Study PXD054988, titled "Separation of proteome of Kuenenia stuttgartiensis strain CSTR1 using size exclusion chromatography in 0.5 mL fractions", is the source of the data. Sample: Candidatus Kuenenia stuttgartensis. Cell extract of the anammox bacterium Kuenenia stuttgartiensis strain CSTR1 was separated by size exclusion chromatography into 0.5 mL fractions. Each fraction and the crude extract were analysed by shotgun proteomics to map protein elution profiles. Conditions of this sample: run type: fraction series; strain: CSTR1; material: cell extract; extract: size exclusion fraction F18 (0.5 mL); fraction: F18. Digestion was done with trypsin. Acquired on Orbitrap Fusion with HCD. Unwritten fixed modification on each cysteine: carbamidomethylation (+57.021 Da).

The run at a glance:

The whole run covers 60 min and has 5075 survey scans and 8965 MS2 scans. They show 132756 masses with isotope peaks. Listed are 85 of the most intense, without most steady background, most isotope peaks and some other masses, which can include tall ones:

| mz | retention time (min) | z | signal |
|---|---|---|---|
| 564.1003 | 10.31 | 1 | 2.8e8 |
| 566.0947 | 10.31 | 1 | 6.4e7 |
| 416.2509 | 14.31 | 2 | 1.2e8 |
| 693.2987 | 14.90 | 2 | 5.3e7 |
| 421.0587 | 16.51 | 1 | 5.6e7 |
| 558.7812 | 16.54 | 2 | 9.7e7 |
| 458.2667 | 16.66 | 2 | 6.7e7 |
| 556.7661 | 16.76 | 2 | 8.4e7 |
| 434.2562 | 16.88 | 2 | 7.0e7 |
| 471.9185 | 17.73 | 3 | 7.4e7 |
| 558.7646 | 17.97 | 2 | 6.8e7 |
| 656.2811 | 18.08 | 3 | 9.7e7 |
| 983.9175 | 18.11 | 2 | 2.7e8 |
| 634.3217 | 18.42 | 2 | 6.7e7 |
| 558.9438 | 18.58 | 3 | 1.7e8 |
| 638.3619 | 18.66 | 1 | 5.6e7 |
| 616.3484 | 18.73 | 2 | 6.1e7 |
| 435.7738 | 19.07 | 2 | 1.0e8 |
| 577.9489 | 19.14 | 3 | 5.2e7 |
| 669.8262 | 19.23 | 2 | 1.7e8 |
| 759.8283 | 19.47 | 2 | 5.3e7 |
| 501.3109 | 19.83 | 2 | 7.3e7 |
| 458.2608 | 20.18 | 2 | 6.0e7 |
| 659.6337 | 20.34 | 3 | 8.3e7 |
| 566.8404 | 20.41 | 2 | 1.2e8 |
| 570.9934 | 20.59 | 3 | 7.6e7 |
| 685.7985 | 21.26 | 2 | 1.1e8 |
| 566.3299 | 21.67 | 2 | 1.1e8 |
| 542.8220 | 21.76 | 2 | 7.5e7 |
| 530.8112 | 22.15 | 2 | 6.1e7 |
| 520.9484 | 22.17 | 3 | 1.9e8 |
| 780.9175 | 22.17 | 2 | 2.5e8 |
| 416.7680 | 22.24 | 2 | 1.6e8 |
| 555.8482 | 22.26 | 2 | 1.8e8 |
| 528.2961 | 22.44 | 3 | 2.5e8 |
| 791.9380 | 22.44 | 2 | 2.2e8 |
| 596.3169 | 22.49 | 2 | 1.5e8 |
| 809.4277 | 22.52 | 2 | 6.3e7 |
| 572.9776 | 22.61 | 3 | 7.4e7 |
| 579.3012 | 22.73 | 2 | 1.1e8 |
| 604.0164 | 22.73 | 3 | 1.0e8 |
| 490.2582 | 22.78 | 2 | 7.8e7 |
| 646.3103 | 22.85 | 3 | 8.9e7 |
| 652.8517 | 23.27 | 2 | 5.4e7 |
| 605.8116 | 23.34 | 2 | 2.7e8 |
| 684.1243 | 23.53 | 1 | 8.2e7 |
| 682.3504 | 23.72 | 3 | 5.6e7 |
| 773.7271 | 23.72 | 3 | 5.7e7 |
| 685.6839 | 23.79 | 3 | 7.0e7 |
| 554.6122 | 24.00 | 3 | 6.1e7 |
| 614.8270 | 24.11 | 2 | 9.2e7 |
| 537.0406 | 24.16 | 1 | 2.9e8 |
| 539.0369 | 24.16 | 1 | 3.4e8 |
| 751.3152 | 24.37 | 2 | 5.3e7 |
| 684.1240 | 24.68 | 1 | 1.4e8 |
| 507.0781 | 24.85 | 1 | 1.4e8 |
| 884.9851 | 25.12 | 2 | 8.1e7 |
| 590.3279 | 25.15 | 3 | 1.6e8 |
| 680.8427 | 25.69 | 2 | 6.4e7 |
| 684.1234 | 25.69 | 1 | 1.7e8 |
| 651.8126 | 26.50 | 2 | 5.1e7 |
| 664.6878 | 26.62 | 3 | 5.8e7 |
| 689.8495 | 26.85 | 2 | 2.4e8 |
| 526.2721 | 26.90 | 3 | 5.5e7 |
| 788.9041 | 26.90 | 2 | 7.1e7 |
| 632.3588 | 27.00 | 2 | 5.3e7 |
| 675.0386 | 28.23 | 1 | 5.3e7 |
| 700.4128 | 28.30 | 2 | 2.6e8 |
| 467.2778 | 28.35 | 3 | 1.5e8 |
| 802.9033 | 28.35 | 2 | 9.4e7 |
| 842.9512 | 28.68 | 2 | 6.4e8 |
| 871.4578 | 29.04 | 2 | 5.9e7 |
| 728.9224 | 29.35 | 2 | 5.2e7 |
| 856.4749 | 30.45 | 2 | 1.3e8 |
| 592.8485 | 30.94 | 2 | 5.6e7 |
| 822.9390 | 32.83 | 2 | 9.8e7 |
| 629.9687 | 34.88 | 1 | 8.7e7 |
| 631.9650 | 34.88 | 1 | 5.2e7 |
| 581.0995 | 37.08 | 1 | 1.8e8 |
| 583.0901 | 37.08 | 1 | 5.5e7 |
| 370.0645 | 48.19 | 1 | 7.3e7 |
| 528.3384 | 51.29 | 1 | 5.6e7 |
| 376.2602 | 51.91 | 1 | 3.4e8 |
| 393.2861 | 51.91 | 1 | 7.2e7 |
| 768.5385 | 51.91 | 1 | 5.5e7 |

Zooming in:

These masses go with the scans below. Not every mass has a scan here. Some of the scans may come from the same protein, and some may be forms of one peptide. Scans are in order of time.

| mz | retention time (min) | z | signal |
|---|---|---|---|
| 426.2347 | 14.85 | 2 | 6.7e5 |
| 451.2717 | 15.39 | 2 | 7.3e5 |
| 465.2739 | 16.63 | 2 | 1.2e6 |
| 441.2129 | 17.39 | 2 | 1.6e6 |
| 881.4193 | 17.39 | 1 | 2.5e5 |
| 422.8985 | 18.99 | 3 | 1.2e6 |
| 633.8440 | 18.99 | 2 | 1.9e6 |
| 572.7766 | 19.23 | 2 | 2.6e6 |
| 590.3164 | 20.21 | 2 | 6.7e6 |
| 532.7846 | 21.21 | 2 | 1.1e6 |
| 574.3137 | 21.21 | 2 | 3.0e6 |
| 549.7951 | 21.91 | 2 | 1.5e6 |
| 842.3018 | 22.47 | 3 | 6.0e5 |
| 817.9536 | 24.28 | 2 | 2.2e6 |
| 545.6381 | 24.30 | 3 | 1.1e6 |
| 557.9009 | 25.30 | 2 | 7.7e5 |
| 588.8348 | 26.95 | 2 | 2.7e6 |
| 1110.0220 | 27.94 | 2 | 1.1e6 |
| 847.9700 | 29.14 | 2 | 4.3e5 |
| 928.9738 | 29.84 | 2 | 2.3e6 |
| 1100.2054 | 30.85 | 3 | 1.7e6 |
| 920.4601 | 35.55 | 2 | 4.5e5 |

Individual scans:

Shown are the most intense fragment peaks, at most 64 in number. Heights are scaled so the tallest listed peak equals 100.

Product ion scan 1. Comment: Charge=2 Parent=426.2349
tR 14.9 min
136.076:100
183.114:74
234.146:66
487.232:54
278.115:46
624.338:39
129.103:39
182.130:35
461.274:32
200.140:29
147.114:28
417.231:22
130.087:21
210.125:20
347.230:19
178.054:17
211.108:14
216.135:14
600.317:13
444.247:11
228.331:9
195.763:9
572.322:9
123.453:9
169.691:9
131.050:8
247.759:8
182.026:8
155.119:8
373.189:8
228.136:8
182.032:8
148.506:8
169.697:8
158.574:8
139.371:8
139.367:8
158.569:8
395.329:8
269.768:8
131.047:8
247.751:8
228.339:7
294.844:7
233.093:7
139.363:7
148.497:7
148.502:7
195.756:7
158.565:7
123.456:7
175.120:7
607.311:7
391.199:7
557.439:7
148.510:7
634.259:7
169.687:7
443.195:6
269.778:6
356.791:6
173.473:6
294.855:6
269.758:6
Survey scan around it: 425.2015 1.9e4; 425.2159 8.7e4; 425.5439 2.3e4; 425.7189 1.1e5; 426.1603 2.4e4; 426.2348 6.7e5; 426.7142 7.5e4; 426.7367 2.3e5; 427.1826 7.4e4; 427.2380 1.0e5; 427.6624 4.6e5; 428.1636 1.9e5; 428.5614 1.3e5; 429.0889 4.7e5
Proposed sequence: QVYNISK [0.99]
From: Translation initiation factor IF-2 (infB, Q1Q1G5, Kuenenia stuttgartiensis)
Peak annotations:
136.076:100 (Y immonium)
183.114:74 (?)
234.146:66 (y2)
487.232:54 (b4-H2O)
278.115:46 (internal-YN)
624.338:39 (y5)
129.103:39 (y1-H2O)
182.130:35 (?)
461.274:32 (y4)
200.140:29 (a2)
147.114:28 (y1)
417.231:22 (precursor-H2O++)
130.087:21 (y1-NH3)
210.125:20 (b2-H2O)
347.230:19 (y3)
178.054:17 (?)
211.108:14 (b2-NH3)
216.135:14 (y2-H2O)
600.317:13 (b5-H2O)
444.247:11 (y4-NH3)
228.331:9 (?)
195.763:9 (?)
572.322:9 (?)
123.453:9 (?)
169.691:9 (?)
131.050:8 (?)
247.759:8 (?)
182.026:8 (?)
155.119:8 (?)
373.189:8 (b3-H2O)
228.136:8 (b2)
182.032:8 (?)
148.506:8 (?)
169.697:8 (?)
158.574:8 (?)
139.371:8 (?)
139.367:8 (?)
158.569:8 (?)
395.329:8 (?)
269.768:8 (?)
131.047:8 (?)
247.751:8 (?)
228.339:7 (?)
294.844:7 (?)
233.093:7 (?)
139.363:7 (?)
148.497:7 (?)
148.502:7 (?)
195.756:7 (?)
158.565:7 (?)
123.456:7 (?)
175.120:7 (?)
607.311:7 (y5-NH3)
391.199:7 (b3)
557.439:7 (?)
148.510:7 (?)
634.259:7 (?)
169.687:7 (?)
443.195:6 (?)
269.778:6 (?)
356.791:6 (?)
173.473:6 (?)
294.855:6 (?)
269.758:6 (?)

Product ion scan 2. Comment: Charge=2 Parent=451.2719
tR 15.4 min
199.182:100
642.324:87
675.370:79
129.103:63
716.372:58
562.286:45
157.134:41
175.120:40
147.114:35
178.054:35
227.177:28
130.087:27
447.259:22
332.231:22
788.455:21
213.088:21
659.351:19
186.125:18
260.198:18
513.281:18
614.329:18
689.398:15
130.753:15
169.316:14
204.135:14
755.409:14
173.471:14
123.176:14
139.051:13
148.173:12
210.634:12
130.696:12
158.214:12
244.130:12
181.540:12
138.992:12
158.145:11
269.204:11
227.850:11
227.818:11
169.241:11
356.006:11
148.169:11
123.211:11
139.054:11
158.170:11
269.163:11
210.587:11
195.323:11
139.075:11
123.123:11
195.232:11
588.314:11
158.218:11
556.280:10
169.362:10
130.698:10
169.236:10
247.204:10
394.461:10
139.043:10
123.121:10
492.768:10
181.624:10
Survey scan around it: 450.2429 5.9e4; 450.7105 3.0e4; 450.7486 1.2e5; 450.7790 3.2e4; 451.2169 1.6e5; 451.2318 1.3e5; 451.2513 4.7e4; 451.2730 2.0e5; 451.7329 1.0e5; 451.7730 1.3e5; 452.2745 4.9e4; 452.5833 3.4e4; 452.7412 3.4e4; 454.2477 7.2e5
Proposed sequence: LLIDDKGK [0.99]
From: Translation initiation factor IF-2 (infB, Q1Q1G5, Kuenenia stuttgartiensis)
Peak annotations:
199.182:100 (a2)
642.324:87 (?)
675.370:79 (y6)
129.103:63 (y1-H2O)
716.372:58 (?)
562.286:45 (y5)
157.134:41 (?)
175.120:40 (?)
147.114:35 (y1)
178.054:35 (?)
227.177:28 (b2)
130.087:27 (y1-NH3)
447.259:22 (y4)
332.231:22 (y3)
788.455:21 (y7)
213.088:21 (?)
659.351:19 (?)
186.125:18 (y2-H2O)
260.198:18 (?)
513.281:18 (?)
614.329:18 (?)
689.398:15 (?)
130.753:15 (?)
169.316:14 (?)
204.135:14 (y2)
755.409:14 (?)
173.471:14 (?)
123.176:14 (?)
139.051:13 (?)
148.173:12 (?)
210.634:12 (?)
130.696:12 (?)
158.214:12 (?)
244.130:12 (?)
181.540:12 (?)
138.992:12 (?)
158.145:11 (?)
269.204:11 (?)
227.850:11 (?)
227.818:11 (?)
169.241:11 (?)
356.006:11 (?)
148.169:11 (?)
123.211:11 (?)
139.054:11 (?)
158.170:11 (?)
269.163:11 (?)
210.587:11 (?)
195.323:11 (?)
139.075:11 (?)
123.123:11 (?)
195.232:11 (?)
588.314:11 (?)
158.218:11 (?)
556.280:10 (?)
169.362:10 (?)
130.698:10 (?)
169.236:10 (?)
247.204:10 (?)
394.461:10 (?)
139.043:10 (?)
123.121:10 (?)
492.768:10 (?)
181.624:10 (?)

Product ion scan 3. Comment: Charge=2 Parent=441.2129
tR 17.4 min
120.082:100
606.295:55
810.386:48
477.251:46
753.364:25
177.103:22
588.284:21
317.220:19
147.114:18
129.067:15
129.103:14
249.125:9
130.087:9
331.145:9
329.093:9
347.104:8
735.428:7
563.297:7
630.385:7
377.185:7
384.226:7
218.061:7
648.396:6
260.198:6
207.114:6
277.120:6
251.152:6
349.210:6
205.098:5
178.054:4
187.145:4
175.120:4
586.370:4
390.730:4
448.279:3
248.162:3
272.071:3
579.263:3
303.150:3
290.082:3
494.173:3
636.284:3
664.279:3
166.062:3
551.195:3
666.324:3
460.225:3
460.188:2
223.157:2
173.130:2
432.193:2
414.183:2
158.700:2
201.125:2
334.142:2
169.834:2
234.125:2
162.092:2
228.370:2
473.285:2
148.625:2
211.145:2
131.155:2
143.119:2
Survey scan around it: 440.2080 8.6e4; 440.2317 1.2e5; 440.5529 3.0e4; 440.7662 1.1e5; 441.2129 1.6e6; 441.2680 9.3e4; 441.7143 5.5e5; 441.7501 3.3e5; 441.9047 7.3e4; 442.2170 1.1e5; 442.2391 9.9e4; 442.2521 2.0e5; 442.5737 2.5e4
Proposed sequence: AGFECGLK [0.99]
From: Translation initiation factor IF-2 (infB, Q1Q1G5, Kuenenia stuttgartiensis)
Peak annotations:
120.082:100 (F immonium)
606.295:55 (y5)
810.386:48 (y7)
477.251:46 (y4)
753.364:25 (y6)
177.103:22 (internal-GF-CO)
588.284:21 (y5-H2O)
317.220:19 (y3)
147.114:18 (y1)
129.067:15 (b2)
129.103:14 (y1-H2O)
249.125:9 (internal-FE-CO)
130.087:9 (y1-NH3)
331.145:9 (internal-CGL)
329.093:9 (internal-ECG-H2O)
347.104:8 (internal-ECG)
735.428:7 (?)
563.297:7 (?)
630.385:7 (?)
377.185:7 (y6++)
384.226:7 (?)
218.061:7 (internal-CG)
648.396:6 (?)
260.198:6 (y2)
207.114:6 (?)
277.120:6 (internal-FE)
251.152:6 (?)
349.210:6 (?)
205.098:5 (internal-GF)
178.054:4 (?)
187.145:4 (?)
175.120:4 (?)
586.370:4 (?)
390.730:4 (?)
448.279:3 (?)
248.162:3 (?)
272.071:3 (internal-EC-H2O)
579.263:3 (?)
303.150:3 (?)
290.082:3 (internal-EC)
494.173:3 (internal-GFEC)
636.284:3 (?)
664.279:3 (?)
166.062:3 (?)
551.195:3 (?)
666.324:3 (?)
460.225:3 (y4-NH3)
460.188:2 (internal-ECGL)
223.157:2 (?)
173.130:2 (?)
432.193:2 (?)
414.183:2 (?)
158.700:2 (?)
201.125:2 (?)
334.142:2 (internal-GFE)
169.834:2 (?)
234.125:2 (?)
162.092:2 (?)
228.370:2 (?)
473.285:2 (?)
148.625:2 (?)
211.145:2 (?)
131.155:2 (?)
143.119:2 (?)
Looks chimeric with: FSSIVTTK, charge 2, m/z 441.75; its peaks: 248.16: y2; 349.21: y3; 448.28: y4; 648.40: y6; 735.43: y7

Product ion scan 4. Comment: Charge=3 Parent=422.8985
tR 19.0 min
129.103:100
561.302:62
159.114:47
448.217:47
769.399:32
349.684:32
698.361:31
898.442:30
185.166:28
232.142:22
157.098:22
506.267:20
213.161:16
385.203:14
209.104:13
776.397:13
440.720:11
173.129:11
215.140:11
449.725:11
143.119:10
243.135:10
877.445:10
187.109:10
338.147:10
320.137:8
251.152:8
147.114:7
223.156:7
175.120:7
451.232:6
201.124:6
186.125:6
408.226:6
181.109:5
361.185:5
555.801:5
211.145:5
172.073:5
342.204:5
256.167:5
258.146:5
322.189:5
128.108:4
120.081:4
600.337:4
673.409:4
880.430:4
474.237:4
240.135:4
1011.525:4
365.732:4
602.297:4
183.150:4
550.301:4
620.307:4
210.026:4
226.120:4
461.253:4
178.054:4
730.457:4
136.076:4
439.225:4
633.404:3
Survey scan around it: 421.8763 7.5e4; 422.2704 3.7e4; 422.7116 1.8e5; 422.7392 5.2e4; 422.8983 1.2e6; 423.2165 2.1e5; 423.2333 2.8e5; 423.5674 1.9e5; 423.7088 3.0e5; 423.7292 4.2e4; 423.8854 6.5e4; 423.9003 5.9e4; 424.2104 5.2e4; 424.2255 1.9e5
Proposed sequence: GVVLEAHLSEGR [0.99]
From: Translation initiation factor IF-2 (infB, Q1Q1G5, Kuenenia stuttgartiensis)
Peak annotations:
129.103:100 (a2)
561.302:62 (y5)
159.114:47 (?)
448.217:47 (y4)
769.399:32 (y7)
349.684:32 (y6++)
698.361:31 (y6)
898.442:30 (y8)
185.166:28 (internal-VL-CO)
232.142:22 (y2)
157.098:22 (b2)
506.267:20 (y9++)
213.161:16 (internal-VL)
385.203:14 (y7++)
209.104:13 (internal-AH)
776.397:13 (?)
440.720:11 (y8-H2O++)
173.129:11 (internal-LS-CO)
215.140:11 (internal-LE-CO)
449.725:11 (y8++)
143.119:10 (?)
243.135:10 (internal-LE)
877.445:10 (?)
187.109:10 (?)
338.147:10 (internal-EAH)
320.137:8 (internal-EAH-H2O)
251.152:8 (internal-HL)
147.114:7 (?)
223.156:7 (internal-HL-CO)
175.120:7 (y1)
451.232:6 (internal-LEAH)
201.124:6 (internal-LS)
186.125:6 (?)
408.226:6 (?)
181.109:5 (internal-AH-CO)
361.185:5 (y3)
555.801:5 (y10++)
211.145:5 (?)
172.073:5 (?)
342.204:5 (internal-VLE)
256.167:5 (b3)
258.146:5 (?)
322.189:5 (internal-AHL)
128.108:4 (?)
120.081:4 (?)
600.337:4 (?)
673.409:4 (?)
880.430:4 (y8-H2O)
474.237:4 (?)
240.135:4 (?)
1011.525:4 (y9)
365.732:4 (?)
602.297:4 (?)
183.150:4 (?)
550.301:4 (?)
620.307:4 (?)
210.026:4 (?)
226.120:4 (?)
461.253:4 (?)
178.054:4 (?)
730.457:4 (?)
136.076:4 (?)
439.225:4 (?)
633.404:3 (?)

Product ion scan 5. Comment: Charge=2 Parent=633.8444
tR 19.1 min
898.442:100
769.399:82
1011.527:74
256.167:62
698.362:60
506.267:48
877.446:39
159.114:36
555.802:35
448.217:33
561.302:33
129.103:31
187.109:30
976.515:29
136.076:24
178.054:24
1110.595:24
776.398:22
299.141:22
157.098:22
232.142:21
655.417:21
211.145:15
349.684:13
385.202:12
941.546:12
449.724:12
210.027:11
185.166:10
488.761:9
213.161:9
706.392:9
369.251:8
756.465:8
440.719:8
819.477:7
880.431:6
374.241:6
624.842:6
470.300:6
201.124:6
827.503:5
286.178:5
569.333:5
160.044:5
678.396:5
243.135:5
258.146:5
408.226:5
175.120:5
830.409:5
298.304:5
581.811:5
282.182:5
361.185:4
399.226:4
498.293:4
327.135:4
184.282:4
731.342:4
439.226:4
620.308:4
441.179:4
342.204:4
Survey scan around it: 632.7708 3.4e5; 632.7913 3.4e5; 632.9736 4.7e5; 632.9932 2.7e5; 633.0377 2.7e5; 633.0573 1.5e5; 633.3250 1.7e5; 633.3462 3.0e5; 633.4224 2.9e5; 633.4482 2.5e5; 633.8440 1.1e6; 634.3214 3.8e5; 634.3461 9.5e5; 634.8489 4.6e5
Same neutral mass as scan 4, in a different charge state and at about the same time. Shared peaks include scan 4's y6++, y7, y7++, y8, y8++, y9, y9++ and y10++.
Proposed sequence: GVVLEAHLSEGR [0.99]
From: Translation initiation factor IF-2 (infB, Q1Q1G5, Kuenenia stuttgartiensis)
Peak annotations:
898.442:100 (y8)
769.399:82 (y7)
1011.527:74 (y9)
256.167:62 (b3)
698.362:60 (y6)
506.267:48 (y9++)
877.446:39 (?)
159.114:36 (?)
555.802:35 (y10++)
448.217:33 (y4)
561.302:33 (y5)
129.103:31 (a2)
187.109:30 (?)
976.515:29 (?)
136.076:24 (?)
178.054:24 (?)
1110.595:24 (y10)
776.398:22 (?)
299.141:22 (?)
157.098:22 (b2)
232.142:21 (y2)
655.417:21 (?)
211.145:15 (?)
349.684:13 (y6++)
385.202:12 (y7++)
941.546:12 (?)
449.724:12 (y8++)
210.027:11 (?)
185.166:10 (internal-VL-CO)
488.761:9 (?)
213.161:9 (internal-VL)
706.392:9 (b7)
369.251:8 (b4)
756.465:8 (?)
440.719:8 (y8-H2O++)
819.477:7 (b8)
880.431:6 (y8-H2O)
374.241:6 (?)
624.842:6 (precursor-H2O++)
470.300:6 (a5)
201.124:6 (internal-LS)
827.503:5 (?)
286.178:5 (?)
569.333:5 (b6)
160.044:5 (?)
678.396:5 (a7)
243.135:5 (internal-LE)
258.146:5 (?)
408.226:5 (?)
175.120:5 (y1)
830.409:5 (?)
298.304:5 (?)
581.811:5 (?)
282.182:5 (?)
361.185:4 (y3)
399.226:4 (?)
498.293:4 (b5)
327.135:4 (?)
184.282:4 (?)
731.342:4 (?)
439.226:4 (?)
620.308:4 (?)
441.179:4 (?)
342.204:4 (internal-VLE)

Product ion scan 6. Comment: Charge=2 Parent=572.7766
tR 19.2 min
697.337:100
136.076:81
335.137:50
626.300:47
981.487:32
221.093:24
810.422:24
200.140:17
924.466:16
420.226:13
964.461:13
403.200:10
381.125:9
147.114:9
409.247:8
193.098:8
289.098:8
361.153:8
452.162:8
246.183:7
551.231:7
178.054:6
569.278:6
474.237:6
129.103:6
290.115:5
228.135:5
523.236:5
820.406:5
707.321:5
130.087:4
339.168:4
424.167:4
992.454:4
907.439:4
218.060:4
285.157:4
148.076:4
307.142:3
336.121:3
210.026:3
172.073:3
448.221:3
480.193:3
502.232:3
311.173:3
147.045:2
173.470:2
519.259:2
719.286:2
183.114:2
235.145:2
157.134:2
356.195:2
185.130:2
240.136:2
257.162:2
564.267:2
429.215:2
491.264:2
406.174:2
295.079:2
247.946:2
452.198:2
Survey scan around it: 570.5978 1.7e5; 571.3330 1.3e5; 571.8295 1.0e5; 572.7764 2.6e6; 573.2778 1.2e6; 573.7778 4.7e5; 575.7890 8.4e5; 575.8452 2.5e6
Proposed sequence: YGNIAGCYVK [0.99]
From: Translation initiation factor IF-2 (infB, Q1Q1G5, Kuenenia stuttgartiensis)
Peak annotations:
697.337:100 (y6)
136.076:81 (Y immonium)
335.137:50 (b3)
626.300:47 (y5)
981.487:32 (y9)
221.093:24 (b2)
810.422:24 (y7)
200.140:17 (internal-NI-CO)
924.466:16 (y8)
420.226:13 (a4)
964.461:13 (y9-NH3)
403.200:10 (?)
381.125:9 (internal-GCY)
147.114:9 (y1)
409.247:8 (y3)
193.098:8 (a2)
289.098:8 (internal-AGC)
361.153:8 (?)
452.162:8 (internal-AGCY)
246.183:7 (y2)
551.231:7 (?)
178.054:6 (?)
569.278:6 (y4)
474.237:6 (?)
129.103:6 (y1-H2O)
290.115:5 (?)
228.135:5 (internal-NI)
523.236:5 (?)
820.406:5 (?)
707.321:5 (?)
130.087:4 (y1-NH3)
339.168:4 (?)
424.167:4 (?)
992.454:4 (?)
907.439:4 (y8-NH3)
218.060:4 (internal-GC)
285.157:4 (internal-GNI)
148.076:4 (?)
307.142:3 (a3)
336.121:3 (?)
210.026:3 (?)
172.073:3 (internal-GN)
448.221:3 (b4)
480.193:3 (internal-GCYV)
502.232:3 (b5-NH3)
311.173:3 (?)
147.045:2 (?)
173.470:2 (?)
519.259:2 (b5)
719.286:2 (b7-NH3)
183.114:2 (?)
235.145:2 (?)
157.134:2 (internal-IA-CO)
356.195:2 (internal-GNIA)
185.130:2 (internal-IA)
240.136:2 (?)
257.162:2 (?)
564.267:2 (precursor-NH3++)
429.215:2 (?)
491.264:2 (a5)
406.174:2 (?)
295.079:2 (?)
247.946:2 (?)
452.198:2 (?)

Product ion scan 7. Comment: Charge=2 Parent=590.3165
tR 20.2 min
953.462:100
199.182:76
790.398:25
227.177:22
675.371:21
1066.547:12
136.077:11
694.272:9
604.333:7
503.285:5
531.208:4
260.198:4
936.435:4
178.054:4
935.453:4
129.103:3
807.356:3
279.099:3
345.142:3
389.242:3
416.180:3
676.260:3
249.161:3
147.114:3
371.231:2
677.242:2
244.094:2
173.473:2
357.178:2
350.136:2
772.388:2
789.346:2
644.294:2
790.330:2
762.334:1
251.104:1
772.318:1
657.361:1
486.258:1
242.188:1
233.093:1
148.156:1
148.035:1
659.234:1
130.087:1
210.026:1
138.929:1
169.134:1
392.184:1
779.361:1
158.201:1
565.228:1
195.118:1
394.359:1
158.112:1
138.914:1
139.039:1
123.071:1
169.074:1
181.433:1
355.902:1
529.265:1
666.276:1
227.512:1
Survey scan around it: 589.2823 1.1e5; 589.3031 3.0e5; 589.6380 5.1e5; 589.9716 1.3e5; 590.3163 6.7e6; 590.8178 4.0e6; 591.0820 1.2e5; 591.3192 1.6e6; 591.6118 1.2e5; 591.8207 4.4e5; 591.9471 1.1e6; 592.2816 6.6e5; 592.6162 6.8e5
Proposed sequence: IIYDATNEIK [0.99]
From: Translation initiation factor IF-2 (infB, Q1Q1G5, Kuenenia stuttgartiensis)
Peak annotations:
953.462:100 (y8)
199.182:76 (a2)
790.398:25 (y7)
227.177:22 (b2)
675.371:21 (y6)
1066.547:12 (y9)
136.077:11 (Y immonium)
694.272:9 (?)
604.333:7 (y5)
503.285:5 (y4)
531.208:4 (?)
260.198:4 (y2)
936.435:4 (y8-NH3)
178.054:4 (?)
935.453:4 (y8-H2O)
129.103:3 (y1-H2O)
807.356:3 (?)
279.099:3 (internal-YD)
345.142:3 (internal-TNE)
389.242:3 (y3)
416.180:3 (internal-ATNE)
676.260:3 (?)
249.161:3 (?)
147.114:3 (y1)
371.231:2 (y3-H2O)
677.242:2 (?)
244.094:2 (internal-NE)
173.473:2 (?)
357.178:2 (internal-NEI)
350.136:2 (internal-YDA)
772.388:2 (y7-H2O)
789.346:2 (?)
644.294:2 (?)
790.330:2 (?)
762.334:1 (?)
251.104:1 (internal-YD-CO)
772.318:1 (?)
657.361:1 (y6-H2O)
486.258:1 (y4-NH3)
242.188:1 (y2-H2O)
233.093:1 (?)
148.156:1 (?)
148.035:1 (?)
659.234:1 (?)
130.087:1 (y1-NH3)
210.026:1 (?)
138.929:1 (?)
169.134:1 (?)
392.184:1 (internal-IYD)
779.361:1 (?)
158.201:1 (?)
565.228:1 (?)
195.118:1 (?)
394.359:1 (?)
158.112:1 (?)
138.914:1 (?)
139.039:1 (?)
123.071:1 (?)
169.074:1 (?)
181.433:1 (?)
355.902:1 (?)
529.265:1 (?)
666.276:1 (?)
227.512:1 (?)

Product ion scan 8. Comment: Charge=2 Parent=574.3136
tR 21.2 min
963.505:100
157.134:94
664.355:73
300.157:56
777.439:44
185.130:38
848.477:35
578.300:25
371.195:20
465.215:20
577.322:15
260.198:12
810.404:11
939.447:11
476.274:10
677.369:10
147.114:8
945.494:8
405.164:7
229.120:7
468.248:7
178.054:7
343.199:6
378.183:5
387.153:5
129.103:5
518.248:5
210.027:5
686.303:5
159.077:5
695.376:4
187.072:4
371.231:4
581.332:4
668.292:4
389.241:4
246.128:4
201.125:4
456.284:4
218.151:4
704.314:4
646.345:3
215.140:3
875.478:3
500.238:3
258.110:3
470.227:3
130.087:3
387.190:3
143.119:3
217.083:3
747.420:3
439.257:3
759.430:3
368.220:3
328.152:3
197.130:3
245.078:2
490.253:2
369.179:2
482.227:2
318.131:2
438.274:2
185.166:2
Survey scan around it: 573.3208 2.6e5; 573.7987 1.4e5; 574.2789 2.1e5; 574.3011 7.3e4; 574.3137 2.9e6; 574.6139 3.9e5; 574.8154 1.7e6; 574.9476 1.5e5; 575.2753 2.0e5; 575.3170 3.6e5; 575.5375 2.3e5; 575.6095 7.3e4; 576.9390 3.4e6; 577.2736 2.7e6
Proposed sequence: ALDALSTSEIK [0.99]
From: Translation initiation factor IF-2 (infB, Q1Q1G5, Kuenenia stuttgartiensis)
Peak annotations:
963.505:100 (y9)
157.134:94 (a2)
664.355:73 (y6)
300.157:56 (b3)
777.439:44 (y7)
185.130:38 (b2)
848.477:35 (y8)
578.300:25 (?)
371.195:20 (b4)
465.215:20 (?)
577.322:15 (y5)
260.198:12 (y2)
810.404:11 (?)
939.447:11 (?)
476.274:10 (y4)
677.369:10 (?)
147.114:8 (y1)
945.494:8 (y9-H2O)
405.164:7 (internal-STSE)
229.120:7 (internal-LD)
468.248:7 (?)
178.054:7 (?)
343.199:6 (a4)
378.183:5 (?)
387.153:5 (?)
129.103:5 (y1-H2O)
518.248:5 (?)
210.027:5 (?)
686.303:5 (?)
159.077:5 (internal-DA-CO)
695.376:4 (?)
187.072:4 (internal-DA)
371.231:4 (y3-H2O)
581.332:4 (?)
668.292:4 (?)
389.241:4 (y3)
246.128:4 (?)
201.125:4 (internal-LS)
456.284:4 (?)
218.151:4 (?)
704.314:4 (?)
646.345:3 (y6-H2O)
215.140:3 (?)
875.478:3 (?)
500.238:3 (?)
258.110:3 (?)
470.227:3 (?)
130.087:3 (y1-NH3)
387.190:3 (internal-DALS)
143.119:3 (?)
217.083:3 (internal-SE)
747.420:3 (?)
439.257:3 (?)
759.430:3 (y7-H2O)
368.220:3 (?)
328.152:3 (?)
197.130:3 (?)
245.078:2 (?)
490.253:2 (?)
369.179:2 (?)
482.227:2 (?)
318.131:2 (internal-TSE)
438.274:2 (?)
185.166:2 (?)

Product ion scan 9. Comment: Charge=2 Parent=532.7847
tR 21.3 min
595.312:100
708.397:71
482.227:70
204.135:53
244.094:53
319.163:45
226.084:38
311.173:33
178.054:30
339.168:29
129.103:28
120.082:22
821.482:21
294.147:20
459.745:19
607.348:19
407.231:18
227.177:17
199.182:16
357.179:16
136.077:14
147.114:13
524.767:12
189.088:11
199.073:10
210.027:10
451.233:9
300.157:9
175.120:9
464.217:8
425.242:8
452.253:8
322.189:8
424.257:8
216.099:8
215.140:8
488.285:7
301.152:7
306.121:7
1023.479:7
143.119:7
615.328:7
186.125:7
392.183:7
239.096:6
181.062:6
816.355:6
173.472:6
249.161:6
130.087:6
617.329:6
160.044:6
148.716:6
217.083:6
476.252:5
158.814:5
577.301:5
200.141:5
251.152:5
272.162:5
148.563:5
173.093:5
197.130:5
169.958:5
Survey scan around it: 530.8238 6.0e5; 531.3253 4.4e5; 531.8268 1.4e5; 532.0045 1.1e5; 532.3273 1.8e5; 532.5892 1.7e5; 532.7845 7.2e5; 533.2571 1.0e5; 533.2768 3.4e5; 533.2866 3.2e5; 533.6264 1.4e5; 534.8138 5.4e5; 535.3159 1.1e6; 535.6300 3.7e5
Proposed sequence: ENIIIYDGK [0.99]
From: Translation initiation factor IF-2 (infB, Q1Q1G5, Kuenenia stuttgartiensis)
Peak annotations:
595.312:100 (y5)
708.397:71 (y6)
482.227:70 (y4)
204.135:53 (y2)
244.094:53 (b2)
319.163:45 (y3)
226.084:38 (b2-H2O)
311.173:33 (?)
178.054:30 (?)
339.168:29 (b3-H2O)
129.103:28 (y1-H2O)
120.082:22 (?)
821.482:21 (y7)
294.147:20 (?)
459.745:19 (?)
607.348:19 (?)
407.231:18 (?)
227.177:17 (internal-II)
199.182:16 (internal-II-CO)
357.179:16 (b3)
136.077:14 (Y immonium)
147.114:13 (y1)
524.767:12 (?)
189.088:11 (?)
199.073:10 (?)
210.027:10 (?)
451.233:9 (?)
300.157:9 (?)
175.120:9 (?)
464.217:8 (y4-H2O)
425.242:8 (?)
452.253:8 (b4-H2O)
322.189:8 (?)
424.257:8 (?)
216.099:8 (a2)
215.140:8 (?)
488.285:7 (?)
301.152:7 (y3-H2O)
306.121:7 (?)
1023.479:7 (?)
143.119:7 (?)
615.328:7 (?)
186.125:7 (y2-H2O)
392.183:7 (internal-IYD)
239.096:6 (?)
181.062:6 (?)
816.355:6 (?)
173.472:6 (?)
249.161:6 (?)
130.087:6 (y1-NH3)
617.329:6 (?)
160.044:6 (?)
148.716:6 (?)
217.083:6 (?)
476.252:5 (?)
158.814:5 (?)
577.301:5 (y5-H2O)
200.141:5 (?)
251.152:5 (?)
272.162:5 (?)
148.563:5 (?)
173.093:5 (?)
197.130:5 (?)
169.958:5 (?)

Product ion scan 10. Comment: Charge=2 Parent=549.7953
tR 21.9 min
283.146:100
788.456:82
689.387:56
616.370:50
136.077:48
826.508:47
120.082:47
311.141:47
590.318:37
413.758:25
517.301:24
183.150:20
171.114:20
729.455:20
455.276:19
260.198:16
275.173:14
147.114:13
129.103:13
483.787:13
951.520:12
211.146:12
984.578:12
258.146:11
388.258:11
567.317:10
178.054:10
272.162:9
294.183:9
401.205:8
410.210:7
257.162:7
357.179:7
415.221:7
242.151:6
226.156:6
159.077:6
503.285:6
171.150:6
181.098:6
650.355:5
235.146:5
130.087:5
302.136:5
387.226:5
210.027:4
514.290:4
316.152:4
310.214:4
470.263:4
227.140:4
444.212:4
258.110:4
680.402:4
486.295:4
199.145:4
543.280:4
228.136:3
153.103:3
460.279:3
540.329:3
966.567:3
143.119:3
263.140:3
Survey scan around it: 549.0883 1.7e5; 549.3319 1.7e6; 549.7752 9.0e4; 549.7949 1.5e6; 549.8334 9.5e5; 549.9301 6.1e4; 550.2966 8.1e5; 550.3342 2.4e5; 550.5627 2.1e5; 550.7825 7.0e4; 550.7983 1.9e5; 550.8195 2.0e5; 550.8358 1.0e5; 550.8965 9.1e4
Proposed sequence: FYVVSDIQK [0.99]
From: Translation initiation factor IF-2 (infB, Q1Q1G5, Kuenenia stuttgartiensis)
Peak annotations:
283.146:100 (a2)
788.456:82 (y7)
689.387:56 (y6)
616.370:50 (?)
136.077:48 (Y immonium)
826.508:47 (?)
120.082:47 (F immonium)
311.141:47 (b2)
590.318:37 (y5)
413.758:25 (?)
517.301:24 (?)
183.150:20 (?)
171.114:20 (?)
729.455:20 (?)
455.276:19 (?)
260.198:16 (?)
275.173:14 (y2)
147.114:13 (y1)
129.103:13 (y1-H2O)
483.787:13 (?)
951.520:12 (y8)
211.146:12 (?)
984.578:12 (?)
258.146:11 (y2-NH3)
388.258:11 (y3)
567.317:10 (?)
178.054:10 (?)
272.162:9 (?)
294.183:9 (?)
401.205:8 (internal-VVSD)
410.210:7 (b3)
257.162:7 (y2-H2O)
357.179:7 (internal-DIQ)
415.221:7 (internal-VSDI)
242.151:6 (internal-IQ)
226.156:6 (?)
159.077:6 (?)
503.285:6 (y4)
171.150:6 (internal-VV-CO)
181.098:6 (?)
650.355:5 (?)
235.146:5 (internal-YV-CO)
130.087:5 (y1-NH3)
302.136:5 (internal-VSD)
387.226:5 (?)
210.027:4 (?)
514.290:4 (?)
316.152:4 (internal-SDI)
310.214:4 (?)
470.263:4 (?)
227.140:4 (?)
444.212:4 (internal-SDIQ)
258.110:4 (?)
680.402:4 (?)
486.295:4 (?)
199.145:4 (internal-VV)
543.280:4 (?)
228.136:3 (?)
153.103:3 (?)
460.279:3 (?)
540.329:3 (?)
966.567:3 (?)
143.119:3 (?)
263.140:3 (internal-YV)

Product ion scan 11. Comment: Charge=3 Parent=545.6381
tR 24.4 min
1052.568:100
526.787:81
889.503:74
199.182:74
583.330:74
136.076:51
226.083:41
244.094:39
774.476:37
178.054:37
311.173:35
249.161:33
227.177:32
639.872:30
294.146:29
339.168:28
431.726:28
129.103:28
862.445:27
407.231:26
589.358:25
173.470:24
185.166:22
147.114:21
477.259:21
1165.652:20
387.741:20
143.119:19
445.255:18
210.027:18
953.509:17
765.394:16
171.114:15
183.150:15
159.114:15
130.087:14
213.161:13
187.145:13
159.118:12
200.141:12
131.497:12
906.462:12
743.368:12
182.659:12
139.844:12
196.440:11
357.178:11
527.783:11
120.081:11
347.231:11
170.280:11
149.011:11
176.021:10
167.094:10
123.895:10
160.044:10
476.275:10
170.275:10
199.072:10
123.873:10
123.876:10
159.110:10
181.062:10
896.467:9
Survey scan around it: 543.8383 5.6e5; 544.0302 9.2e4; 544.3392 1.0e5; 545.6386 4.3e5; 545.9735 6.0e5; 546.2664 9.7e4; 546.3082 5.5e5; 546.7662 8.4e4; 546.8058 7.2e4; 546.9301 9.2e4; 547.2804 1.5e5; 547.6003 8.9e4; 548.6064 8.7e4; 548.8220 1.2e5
Compared with scan 9, the neutral mass is about 570.34 Da heavier. Shared peaks include that scan's b2, b3 and y1. Moved by the same mass: that scan's y2 to 774.48 (y7 here), y3 to 889.50 (y8 here), y4 to 1052.57 (y9 here), y5 to 1165.65 (y10 here).
Proposed sequence: ENIIIYDGKLESLK [0.99]
From: Translation initiation factor IF-2 (infB, Q1Q1G5, Kuenenia stuttgartiensis)
Peak annotations:
1052.568:100 (y9)
526.787:81 (y9++)
889.503:74 (y8)
199.182:74 (internal-II-CO)
583.330:74 (y10++)
136.076:51 (Y immonium)
226.083:41 (b2-H2O)
244.094:39 (b2)
774.476:37 (y7)
178.054:37 (?)
311.173:35 (?)
249.161:33 (?)
227.177:32 (internal-II)
639.872:30 (y11++)
294.146:29 (?)
339.168:28 (b3-H2O)
431.726:28 (?)
129.103:28 (y1-H2O)
862.445:27 (?)
407.231:26 (?)
589.358:25 (y5)
173.470:24 (?)
185.166:22 (?)
147.114:21 (y1)
477.259:21 (?)
1165.652:20 (y10)
387.741:20 (y7++)
143.119:19 (?)
445.255:18 (y8++)
210.027:18 (?)
953.509:17 (?)
765.394:16 (?)
171.114:15 (?)
183.150:15 (?)
159.114:15 (?)
130.087:14 (y1-NH3)
213.161:13 (?)
187.145:13 (?)
159.118:12 (?)
200.141:12 (?)
131.497:12 (?)
906.462:12 (?)
743.368:12 (?)
182.659:12 (?)
139.844:12 (?)
196.440:11 (?)
357.178:11 (b3)
527.783:11 (?)
120.081:11 (?)
347.231:11 (y3)
170.280:11 (?)
149.011:11 (?)
176.021:10 (?)
167.094:10 (?)
123.895:10 (?)
160.044:10 (?)
476.275:10 (y4)
170.275:10 (?)
199.072:10 (?)
123.873:10 (?)
123.876:10 (?)
159.110:10 (?)
181.062:10 (?)
896.467:9 (?)

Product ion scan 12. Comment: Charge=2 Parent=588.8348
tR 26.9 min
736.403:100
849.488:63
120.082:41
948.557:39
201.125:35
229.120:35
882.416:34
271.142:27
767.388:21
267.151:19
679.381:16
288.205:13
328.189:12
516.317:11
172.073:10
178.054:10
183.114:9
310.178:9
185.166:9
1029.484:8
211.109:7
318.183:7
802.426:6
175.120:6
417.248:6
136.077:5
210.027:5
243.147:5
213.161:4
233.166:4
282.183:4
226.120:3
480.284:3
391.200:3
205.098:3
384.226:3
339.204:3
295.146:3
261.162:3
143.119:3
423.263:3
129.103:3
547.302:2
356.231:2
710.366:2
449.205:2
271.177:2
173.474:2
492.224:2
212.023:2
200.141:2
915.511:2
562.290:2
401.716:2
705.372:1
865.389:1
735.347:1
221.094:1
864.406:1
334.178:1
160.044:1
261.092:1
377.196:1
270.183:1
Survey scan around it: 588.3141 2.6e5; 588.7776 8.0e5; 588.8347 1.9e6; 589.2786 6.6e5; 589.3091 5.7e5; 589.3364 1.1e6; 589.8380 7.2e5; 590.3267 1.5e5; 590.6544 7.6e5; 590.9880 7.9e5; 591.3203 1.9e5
Proposed sequence: EVVLGYVEIR [0.99]
From: Translation initiation factor IF-2 (infB, Q1Q1G5, Kuenenia stuttgartiensis)
Peak annotations:
736.403:100 (y6)
849.488:63 (y7)
120.082:41 (?)
948.557:39 (y8)
201.125:35 (a2)
229.120:35 (b2)
882.416:34 (?)
271.142:27 (?)
767.388:21 (?)
267.151:19 (?)
679.381:16 (y5)
288.205:13 (y2)
328.189:12 (b3)
516.317:11 (y4)
172.073:10 (?)
178.054:10 (?)
183.114:9 (?)
310.178:9 (b3-H2O)
185.166:9 (internal-VL-CO)
1029.484:8 (?)
211.109:7 (b2-H2O)
318.183:7 (?)
802.426:6 (?)
175.120:6 (y1)
417.248:6 (y3)
136.077:5 (Y immonium)
210.027:5 (?)
243.147:5 (?)
213.161:4 (internal-VL)
233.166:4 (?)
282.183:4 (?)
226.120:3 (?)
480.284:3 (b5-H2O)
391.200:3 (?)
205.098:3 (?)
384.226:3 (?)
339.204:3 (?)
295.146:3 (?)
261.162:3 (?)
143.119:3 (?)
423.263:3 (b4-H2O)
129.103:3 (?)
547.302:2 (?)
356.231:2 (?)
710.366:2 (?)
449.205:2 (internal-GYVE)
271.177:2 (y2-NH3)
173.474:2 (?)
492.224:2 (?)
212.023:2 (?)
200.141:2 (?)
915.511:2 (?)
562.290:2 (?)
401.716:2 (?)
705.372:1 (?)
865.389:1 (?)
735.347:1 (?)
221.094:1 (internal-GY)
864.406:1 (?)
334.178:1 (internal-LGY)
160.044:1 (?)
261.092:1 (?)
377.196:1 (?)
270.183:1 (internal-VLG)

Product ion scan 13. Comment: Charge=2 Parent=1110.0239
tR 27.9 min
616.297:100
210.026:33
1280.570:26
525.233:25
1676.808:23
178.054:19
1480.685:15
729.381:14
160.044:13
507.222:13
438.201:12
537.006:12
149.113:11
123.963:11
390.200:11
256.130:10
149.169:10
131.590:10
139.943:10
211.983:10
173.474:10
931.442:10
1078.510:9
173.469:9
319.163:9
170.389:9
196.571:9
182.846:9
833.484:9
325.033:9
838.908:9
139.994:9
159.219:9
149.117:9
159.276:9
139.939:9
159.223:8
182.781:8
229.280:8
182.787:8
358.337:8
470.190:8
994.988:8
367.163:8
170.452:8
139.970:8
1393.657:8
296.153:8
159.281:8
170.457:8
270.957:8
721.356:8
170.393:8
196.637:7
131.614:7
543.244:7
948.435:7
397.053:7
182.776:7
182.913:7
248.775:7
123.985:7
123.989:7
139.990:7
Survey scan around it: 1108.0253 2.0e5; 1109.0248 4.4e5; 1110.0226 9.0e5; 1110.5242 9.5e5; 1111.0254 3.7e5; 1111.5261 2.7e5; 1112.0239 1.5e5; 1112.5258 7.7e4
Proposed sequence: ETGPASPVSISDFSDIPEAGDK [0.99]
From: Translation initiation factor IF-2 (infB, Q1Q1G5, Kuenenia stuttgartiensis)
Peak annotations:
616.297:100 (y6)
210.026:33 (?)
1280.570:26 (y12)
525.233:25 (b6-H2O)
1676.808:23 (y16)
178.054:19 (?)
1480.685:15 (y14)
729.381:14 (y7)
160.044:13 (?)
507.222:13 (?)
438.201:12 (b5-H2O)
537.006:12 (?)
149.113:11 (?)
123.963:11 (?)
390.200:11 (y4)
256.130:10 (internal-TGP)
149.169:10 (?)
131.590:10 (?)
139.943:10 (?)
211.983:10 (?)
173.474:10 (?)
931.442:10 (y9)
1078.510:9 (y10)
173.469:9 (?)
319.163:9 (y3)
170.389:9 (?)
196.571:9 (?)
182.846:9 (?)
833.484:9 (?)
325.033:9 (?)
838.908:9 (y16++)
139.994:9 (?)
159.219:9 (?)
149.117:9 (?)
159.276:9 (?)
139.939:9 (?)
159.223:8 (?)
182.781:8 (?)
229.280:8 (?)
182.787:8 (?)
358.337:8 (?)
470.190:8 (internal-PEAGD)
994.988:8 (y20++)
367.163:8 (b4-H2O)
170.452:8 (?)
139.970:8 (?)
1393.657:8 (y13)
296.153:8 (?)
159.281:8 (?)
170.457:8 (?)
270.957:8 (?)
721.356:8 (b8-H2O)
170.393:8 (?)
196.637:7 (?)
131.614:7 (?)
543.244:7 (b6)
948.435:7 (?)
397.053:7 (?)
182.776:7 (?)
182.913:7 (?)
248.775:7 (?)
123.985:7 (?)
123.989:7 (?)
139.990:7 (?)

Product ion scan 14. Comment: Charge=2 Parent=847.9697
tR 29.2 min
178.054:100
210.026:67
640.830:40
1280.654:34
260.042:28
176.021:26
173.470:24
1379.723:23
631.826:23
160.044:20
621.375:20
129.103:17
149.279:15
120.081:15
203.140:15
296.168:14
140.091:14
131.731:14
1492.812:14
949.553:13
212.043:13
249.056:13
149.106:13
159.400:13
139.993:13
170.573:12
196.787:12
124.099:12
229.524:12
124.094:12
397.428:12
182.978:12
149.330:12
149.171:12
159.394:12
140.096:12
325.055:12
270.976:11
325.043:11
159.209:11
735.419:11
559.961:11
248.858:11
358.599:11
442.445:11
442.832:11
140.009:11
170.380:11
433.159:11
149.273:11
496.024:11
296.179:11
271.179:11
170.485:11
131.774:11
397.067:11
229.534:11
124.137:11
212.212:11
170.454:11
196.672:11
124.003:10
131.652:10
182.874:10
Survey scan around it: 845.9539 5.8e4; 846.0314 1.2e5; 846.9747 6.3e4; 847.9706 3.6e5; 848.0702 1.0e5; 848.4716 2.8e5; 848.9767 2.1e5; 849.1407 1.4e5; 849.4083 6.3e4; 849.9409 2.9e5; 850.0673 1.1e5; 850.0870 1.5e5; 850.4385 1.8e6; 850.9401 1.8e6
Proposed sequence: ILHSAVGGITESDVLLA [0.90]
From: Translation initiation factor IF-2 (infB, Q1Q1G5, Kuenenia stuttgartiensis)
Peak annotations:
178.054:100 (?)
210.026:67 (?)
640.830:40 (b13++)
1280.654:34 (b13)
260.042:28 (?)
176.021:26 (?)
173.470:24 (?)
1379.723:23 (b14)
631.826:23 (b13-H2O++)
160.044:20 (?)
621.375:20 (b6)
129.103:17 (?)
149.279:15 (?)
120.081:15 (?)
203.140:15 (y2)
296.168:14 (?)
140.091:14 (?)
131.731:14 (?)
1492.812:14 (b15)
949.553:13 (b10)
212.043:13 (?)
249.056:13 (?)
149.106:13 (?)
159.400:13 (?)
139.993:13 (?)
170.573:12 (?)
196.787:12 (?)
124.099:12 (?)
229.524:12 (?)
124.094:12 (?)
397.428:12 (?)
182.978:12 (?)
149.330:12 (?)
149.171:12 (?)
159.394:12 (?)
140.096:12 (?)
325.055:12 (?)
270.976:11 (?)
325.043:11 (?)
159.209:11 (?)
735.419:11 (b8)
559.961:11 (?)
248.858:11 (?)
358.599:11 (?)
442.445:11 (?)
442.832:11 (?)
140.009:11 (?)
170.380:11 (?)
433.159:11 (?)
149.273:11 (?)
496.024:11 (?)
296.179:11 (?)
271.179:11 (?)
170.485:11 (?)
131.774:11 (?)
397.067:11 (?)
229.534:11 (?)
124.137:11 (?)
212.212:11 (?)
170.454:11 (?)
196.672:11 (?)
124.003:10 (?)
131.652:10 (?)
182.874:10 (?)

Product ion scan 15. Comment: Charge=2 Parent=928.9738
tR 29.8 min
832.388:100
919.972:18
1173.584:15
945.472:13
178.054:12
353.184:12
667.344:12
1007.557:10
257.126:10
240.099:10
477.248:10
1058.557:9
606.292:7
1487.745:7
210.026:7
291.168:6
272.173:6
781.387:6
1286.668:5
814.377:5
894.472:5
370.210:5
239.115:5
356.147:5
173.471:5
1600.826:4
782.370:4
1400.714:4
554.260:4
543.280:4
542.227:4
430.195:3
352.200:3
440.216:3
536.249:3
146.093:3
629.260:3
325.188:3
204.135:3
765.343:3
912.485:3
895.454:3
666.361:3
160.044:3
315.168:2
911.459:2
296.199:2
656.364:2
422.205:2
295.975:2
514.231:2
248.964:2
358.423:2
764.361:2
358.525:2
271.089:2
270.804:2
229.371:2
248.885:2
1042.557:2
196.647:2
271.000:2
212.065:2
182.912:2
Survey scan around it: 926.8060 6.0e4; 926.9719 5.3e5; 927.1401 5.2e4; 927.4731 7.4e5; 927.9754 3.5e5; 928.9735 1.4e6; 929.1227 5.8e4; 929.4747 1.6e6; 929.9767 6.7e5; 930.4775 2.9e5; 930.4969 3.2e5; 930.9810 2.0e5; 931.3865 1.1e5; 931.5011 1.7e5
Proposed sequence: QQLSNLDLIPEEWSGK [0.99]
From: Translation initiation factor IF-2 (infB, Q1Q1G5, Kuenenia stuttgartiensis)
Peak annotations:
832.388:100 (y7)
919.972:18 (precursor-H2O++)
1173.584:15 (y10)
945.472:13 (y8)
178.054:12 (?)
353.184:12 (b3-NH3)
667.344:12 (b6-NH3)
1007.557:10 (b9-H2O)
257.126:10 (b2)
240.099:10 (b2-NH3)
477.248:10 (y4)
1058.557:9 (y9)
606.292:7 (y5)
1487.745:7 (y13)
210.026:7 (?)
291.168:6 (y3)
272.173:6 (?)
781.387:6 (b7-H2O)
1286.668:5 (y11)
814.377:5 (y7-H2O)
894.472:5 (b8-H2O)
370.210:5 (b3)
239.115:5 (b2-H2O)
356.147:5 (internal-PEE)
173.471:5 (?)
1600.826:4 (y14)
782.370:4 (b7-NH3)
1400.714:4 (y12)
554.260:4 (b5-NH3)
543.280:4 (?)
542.227:4 (internal-PEEW)
430.195:3 (internal-SNLD)
352.200:3 (b3-H2O)
440.216:3 (b4-NH3)
536.249:3 (?)
146.093:3 (?)
629.260:3 (internal-PEEWS)
325.188:3 (?)
204.135:3 (y2)
765.343:3 (?)
912.485:3 (b8)
895.454:3 (b8-NH3)
666.361:3 (b6-H2O)
160.044:3 (?)
315.168:2 (internal-LSN)
911.459:2 (?)
296.199:2 (?)
656.364:2 (?)
422.205:2 (?)
295.975:2 (?)
514.231:2 (?)
248.964:2 (?)
358.423:2 (?)
764.361:2 (?)
358.525:2 (?)
271.089:2 (?)
270.804:2 (?)
229.371:2 (?)
248.885:2 (?)
1042.557:2 (?)
196.647:2 (?)
271.000:2 (?)
212.065:2 (?)
182.912:2 (?)

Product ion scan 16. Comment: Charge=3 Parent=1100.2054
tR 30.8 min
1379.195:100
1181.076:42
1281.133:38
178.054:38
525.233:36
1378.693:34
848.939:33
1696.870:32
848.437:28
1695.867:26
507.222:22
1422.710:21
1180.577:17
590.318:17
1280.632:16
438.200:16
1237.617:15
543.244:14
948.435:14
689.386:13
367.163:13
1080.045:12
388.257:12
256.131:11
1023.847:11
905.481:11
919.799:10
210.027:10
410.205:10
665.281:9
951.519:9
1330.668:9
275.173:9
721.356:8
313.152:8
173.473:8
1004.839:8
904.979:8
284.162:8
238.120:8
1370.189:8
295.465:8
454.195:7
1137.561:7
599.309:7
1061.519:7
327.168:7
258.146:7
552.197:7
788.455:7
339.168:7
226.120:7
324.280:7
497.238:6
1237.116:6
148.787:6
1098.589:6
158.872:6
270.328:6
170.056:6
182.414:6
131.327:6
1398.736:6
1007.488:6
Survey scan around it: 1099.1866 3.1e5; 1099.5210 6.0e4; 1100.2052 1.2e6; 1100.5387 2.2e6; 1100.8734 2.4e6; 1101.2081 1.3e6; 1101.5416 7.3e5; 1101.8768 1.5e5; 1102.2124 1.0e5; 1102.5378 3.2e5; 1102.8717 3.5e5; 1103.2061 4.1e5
Against scan 13, this peptide measures about 1079.56 Da heavier. The peaks in common include scan 13's b6. Shifted by that mass, divided by the ion's charge: scan 13's y3 to 1398.74 (y12 here), y6 to 1695.87 (y15 here), y16++ to 1378.69 (y25++ here).
Proposed sequence: ETGPASPVSISDFSDIPEAGDKFYVVSDIQK [0.90]
From: Translation initiation factor IF-2 (infB, Q1Q1G5, Kuenenia stuttgartiensis)
Peak annotations:
1379.195:100 (y25++ M+1)
1181.076:42 (y21++ M+1)
1281.133:38 (y23++ M+1)
178.054:38 (?)
525.233:36 (b6-H2O)
1378.693:34 (y25++)
848.939:33 (y15++ M+1)
1696.870:32 (y15 M+1)
848.437:28 (y15++)
1695.867:26 (y15)
507.222:22 (?)
1422.710:21 (?)
1180.577:17 (y21++)
590.318:17 (y5)
1280.632:16 (y23++)
438.200:16 (b5-H2O)
1237.617:15 (y22++ M+1)
543.244:14 (b6)
948.435:14 (?)
689.386:13 (y6)
367.163:13 (b4-H2O)
1080.045:12 (?)
388.257:12 (y3)
256.131:11 (internal-TGP)
1023.847:11 (?)
905.481:11 (y16++ M+1)
919.799:10 (?)
210.027:10 (?)
410.205:10 (?)
665.281:9 (?)
951.519:9 (y8)
1330.668:9 (?)
275.173:9 (y2)
721.356:8 (b8-H2O)
313.152:8 (internal-GPAS)
173.473:8 (?)
1004.839:8 (?)
904.979:8 (y16++)
284.162:8 (internal-SPV)
238.120:8 (internal-TGP-H2O)
1370.189:8 (y25-NH3++)
295.465:8 (?)
454.195:7 (?)
1137.561:7 (?)
599.309:7 (internal-PVSISD)
1061.519:7 (?)
327.168:7 (internal-TGPA)
258.146:7 (y2-NH3)
552.197:7 (?)
788.455:7 (y7)
339.168:7 (?)
226.120:7 (internal-GPA)
324.280:7 (?)
497.238:6 (?)
1237.116:6 (y22++)
148.787:6 (?)
1098.589:6 (y9)
158.872:6 (?)
270.328:6 (?)
170.056:6 (?)
182.414:6 (?)
131.327:6 (?)
1398.736:6 (y12)
1007.488:6 (?)

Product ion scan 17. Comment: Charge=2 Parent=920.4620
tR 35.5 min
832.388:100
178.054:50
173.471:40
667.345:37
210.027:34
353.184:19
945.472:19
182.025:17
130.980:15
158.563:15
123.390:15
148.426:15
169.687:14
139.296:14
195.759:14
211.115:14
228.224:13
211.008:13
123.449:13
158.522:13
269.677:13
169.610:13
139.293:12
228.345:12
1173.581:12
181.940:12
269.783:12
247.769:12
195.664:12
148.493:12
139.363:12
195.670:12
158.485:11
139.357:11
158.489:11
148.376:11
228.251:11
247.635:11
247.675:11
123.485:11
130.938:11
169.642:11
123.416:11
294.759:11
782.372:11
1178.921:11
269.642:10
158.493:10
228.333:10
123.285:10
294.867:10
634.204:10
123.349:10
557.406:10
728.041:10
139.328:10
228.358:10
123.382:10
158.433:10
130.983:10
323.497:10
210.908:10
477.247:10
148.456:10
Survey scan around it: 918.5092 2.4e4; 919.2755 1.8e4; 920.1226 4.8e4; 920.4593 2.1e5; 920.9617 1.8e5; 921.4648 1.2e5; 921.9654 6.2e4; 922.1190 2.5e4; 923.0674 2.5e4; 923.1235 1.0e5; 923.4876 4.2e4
Against scan 15, this peptide measures about 17.02 Da lighter. Recurring here: that scan's y4, y7, y8 and y10. Moved by the same mass: that scan's b3 to 353.18.
Proposed sequence: [Gln->pyro-Glu]-QQLSNLDLIPEEWSGK [0.90]
From: Translation initiation factor IF-2 (infB, Q1Q1G5, Kuenenia stuttgartiensis)
Peak annotations:
832.388:100 (y7)
178.054:50 (?)
173.471:40 (?)
667.345:37 (b6)
210.027:34 (?)
353.184:19 (b3)
945.472:19 (y8)
182.025:17 (?)
130.980:15 (?)
158.563:15 (?)
123.390:15 (?)
148.426:15 (?)
169.687:14 (?)
139.296:14 (?)
195.759:14 (?)
211.115:14 (?)
228.224:13 (?)
211.008:13 (?)
123.449:13 (?)
158.522:13 (?)
269.677:13 (?)
169.610:13 (?)
139.293:12 (?)
228.345:12 (?)
1173.581:12 (y10)
181.940:12 (?)
269.783:12 (?)
247.769:12 (?)
195.664:12 (?)
148.493:12 (?)
139.363:12 (?)
195.670:12 (?)
158.485:11 (?)
139.357:11 (?)
158.489:11 (?)
148.376:11 (?)
228.251:11 (?)
247.635:11 (?)
247.675:11 (?)
123.485:11 (?)
130.938:11 (?)
169.642:11 (?)
123.416:11 (?)
294.759:11 (?)
782.372:11 (b7)
1178.921:11 (?)
269.642:10 (?)
158.493:10 (?)
228.333:10 (?)
123.285:10 (?)
294.867:10 (?)
634.204:10 (?)
123.349:10 (?)
557.406:10 (?)
728.041:10 (?)
139.328:10 (?)
228.358:10 (?)
123.382:10 (?)
158.433:10 (?)
130.983:10 (?)
323.497:10 (?)
210.908:10 (?)
477.247:10 (y4)
148.456:10 (?)

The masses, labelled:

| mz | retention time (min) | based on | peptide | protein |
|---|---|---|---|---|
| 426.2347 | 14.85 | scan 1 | QVYNISK | infB |
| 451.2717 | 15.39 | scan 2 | LLIDDKGK | infB |
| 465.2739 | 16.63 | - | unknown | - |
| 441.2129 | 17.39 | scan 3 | AGFECGLK | infB |
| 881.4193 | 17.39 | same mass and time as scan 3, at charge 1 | AGFECGLK | infB |
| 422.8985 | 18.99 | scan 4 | GVVLEAHLSEGR | infB |
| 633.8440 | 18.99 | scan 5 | GVVLEAHLSEGR | infB |
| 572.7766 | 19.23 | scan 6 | YGNIAGCYVK | infB |
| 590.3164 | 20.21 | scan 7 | IIYDATNEIK | infB |
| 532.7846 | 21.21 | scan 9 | ENIIIYDGK | infB |
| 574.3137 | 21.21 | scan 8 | ALDALSTSEIK | infB |
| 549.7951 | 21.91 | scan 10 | FYVVSDIQK | infB |
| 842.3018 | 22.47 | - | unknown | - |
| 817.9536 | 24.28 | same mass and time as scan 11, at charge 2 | ENIIIYDGKLESLK | infB |
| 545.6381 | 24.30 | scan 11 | ENIIIYDGKLESLK | infB |
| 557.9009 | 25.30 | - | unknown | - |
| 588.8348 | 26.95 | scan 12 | EVVLGYVEIR | infB |
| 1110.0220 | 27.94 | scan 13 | ETGPASPVSISDFSDIPEAGDK | infB |
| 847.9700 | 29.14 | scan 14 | ILHSAVGGITESDVLLA | infB |
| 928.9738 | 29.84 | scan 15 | QQLSNLDLIPEEWSGK | infB |
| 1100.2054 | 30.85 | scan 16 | ETGPASPVSISDFSDIPEAGDKFYVVSDIQK | infB |
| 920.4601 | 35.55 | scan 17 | [Gln->pyro-Glu]-QQLSNLDLIPEEWSGK | infB |

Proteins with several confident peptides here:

- Scans 1, 2, 3, 4, 5, 6, 7, 8, 9, 10, 11, 12, 13, 14, 15, 16 and 17: 15 peptides of Translation initiation factor IF-2 (infB, Q1Q1G5, Kuenenia stuttgartiensis). These scans cover residues 363-378, 418-429, 459-466, 470-500, 558-568, 571-587, 621-630, 643-669, 684-697 and 708-715 of its 742 residues.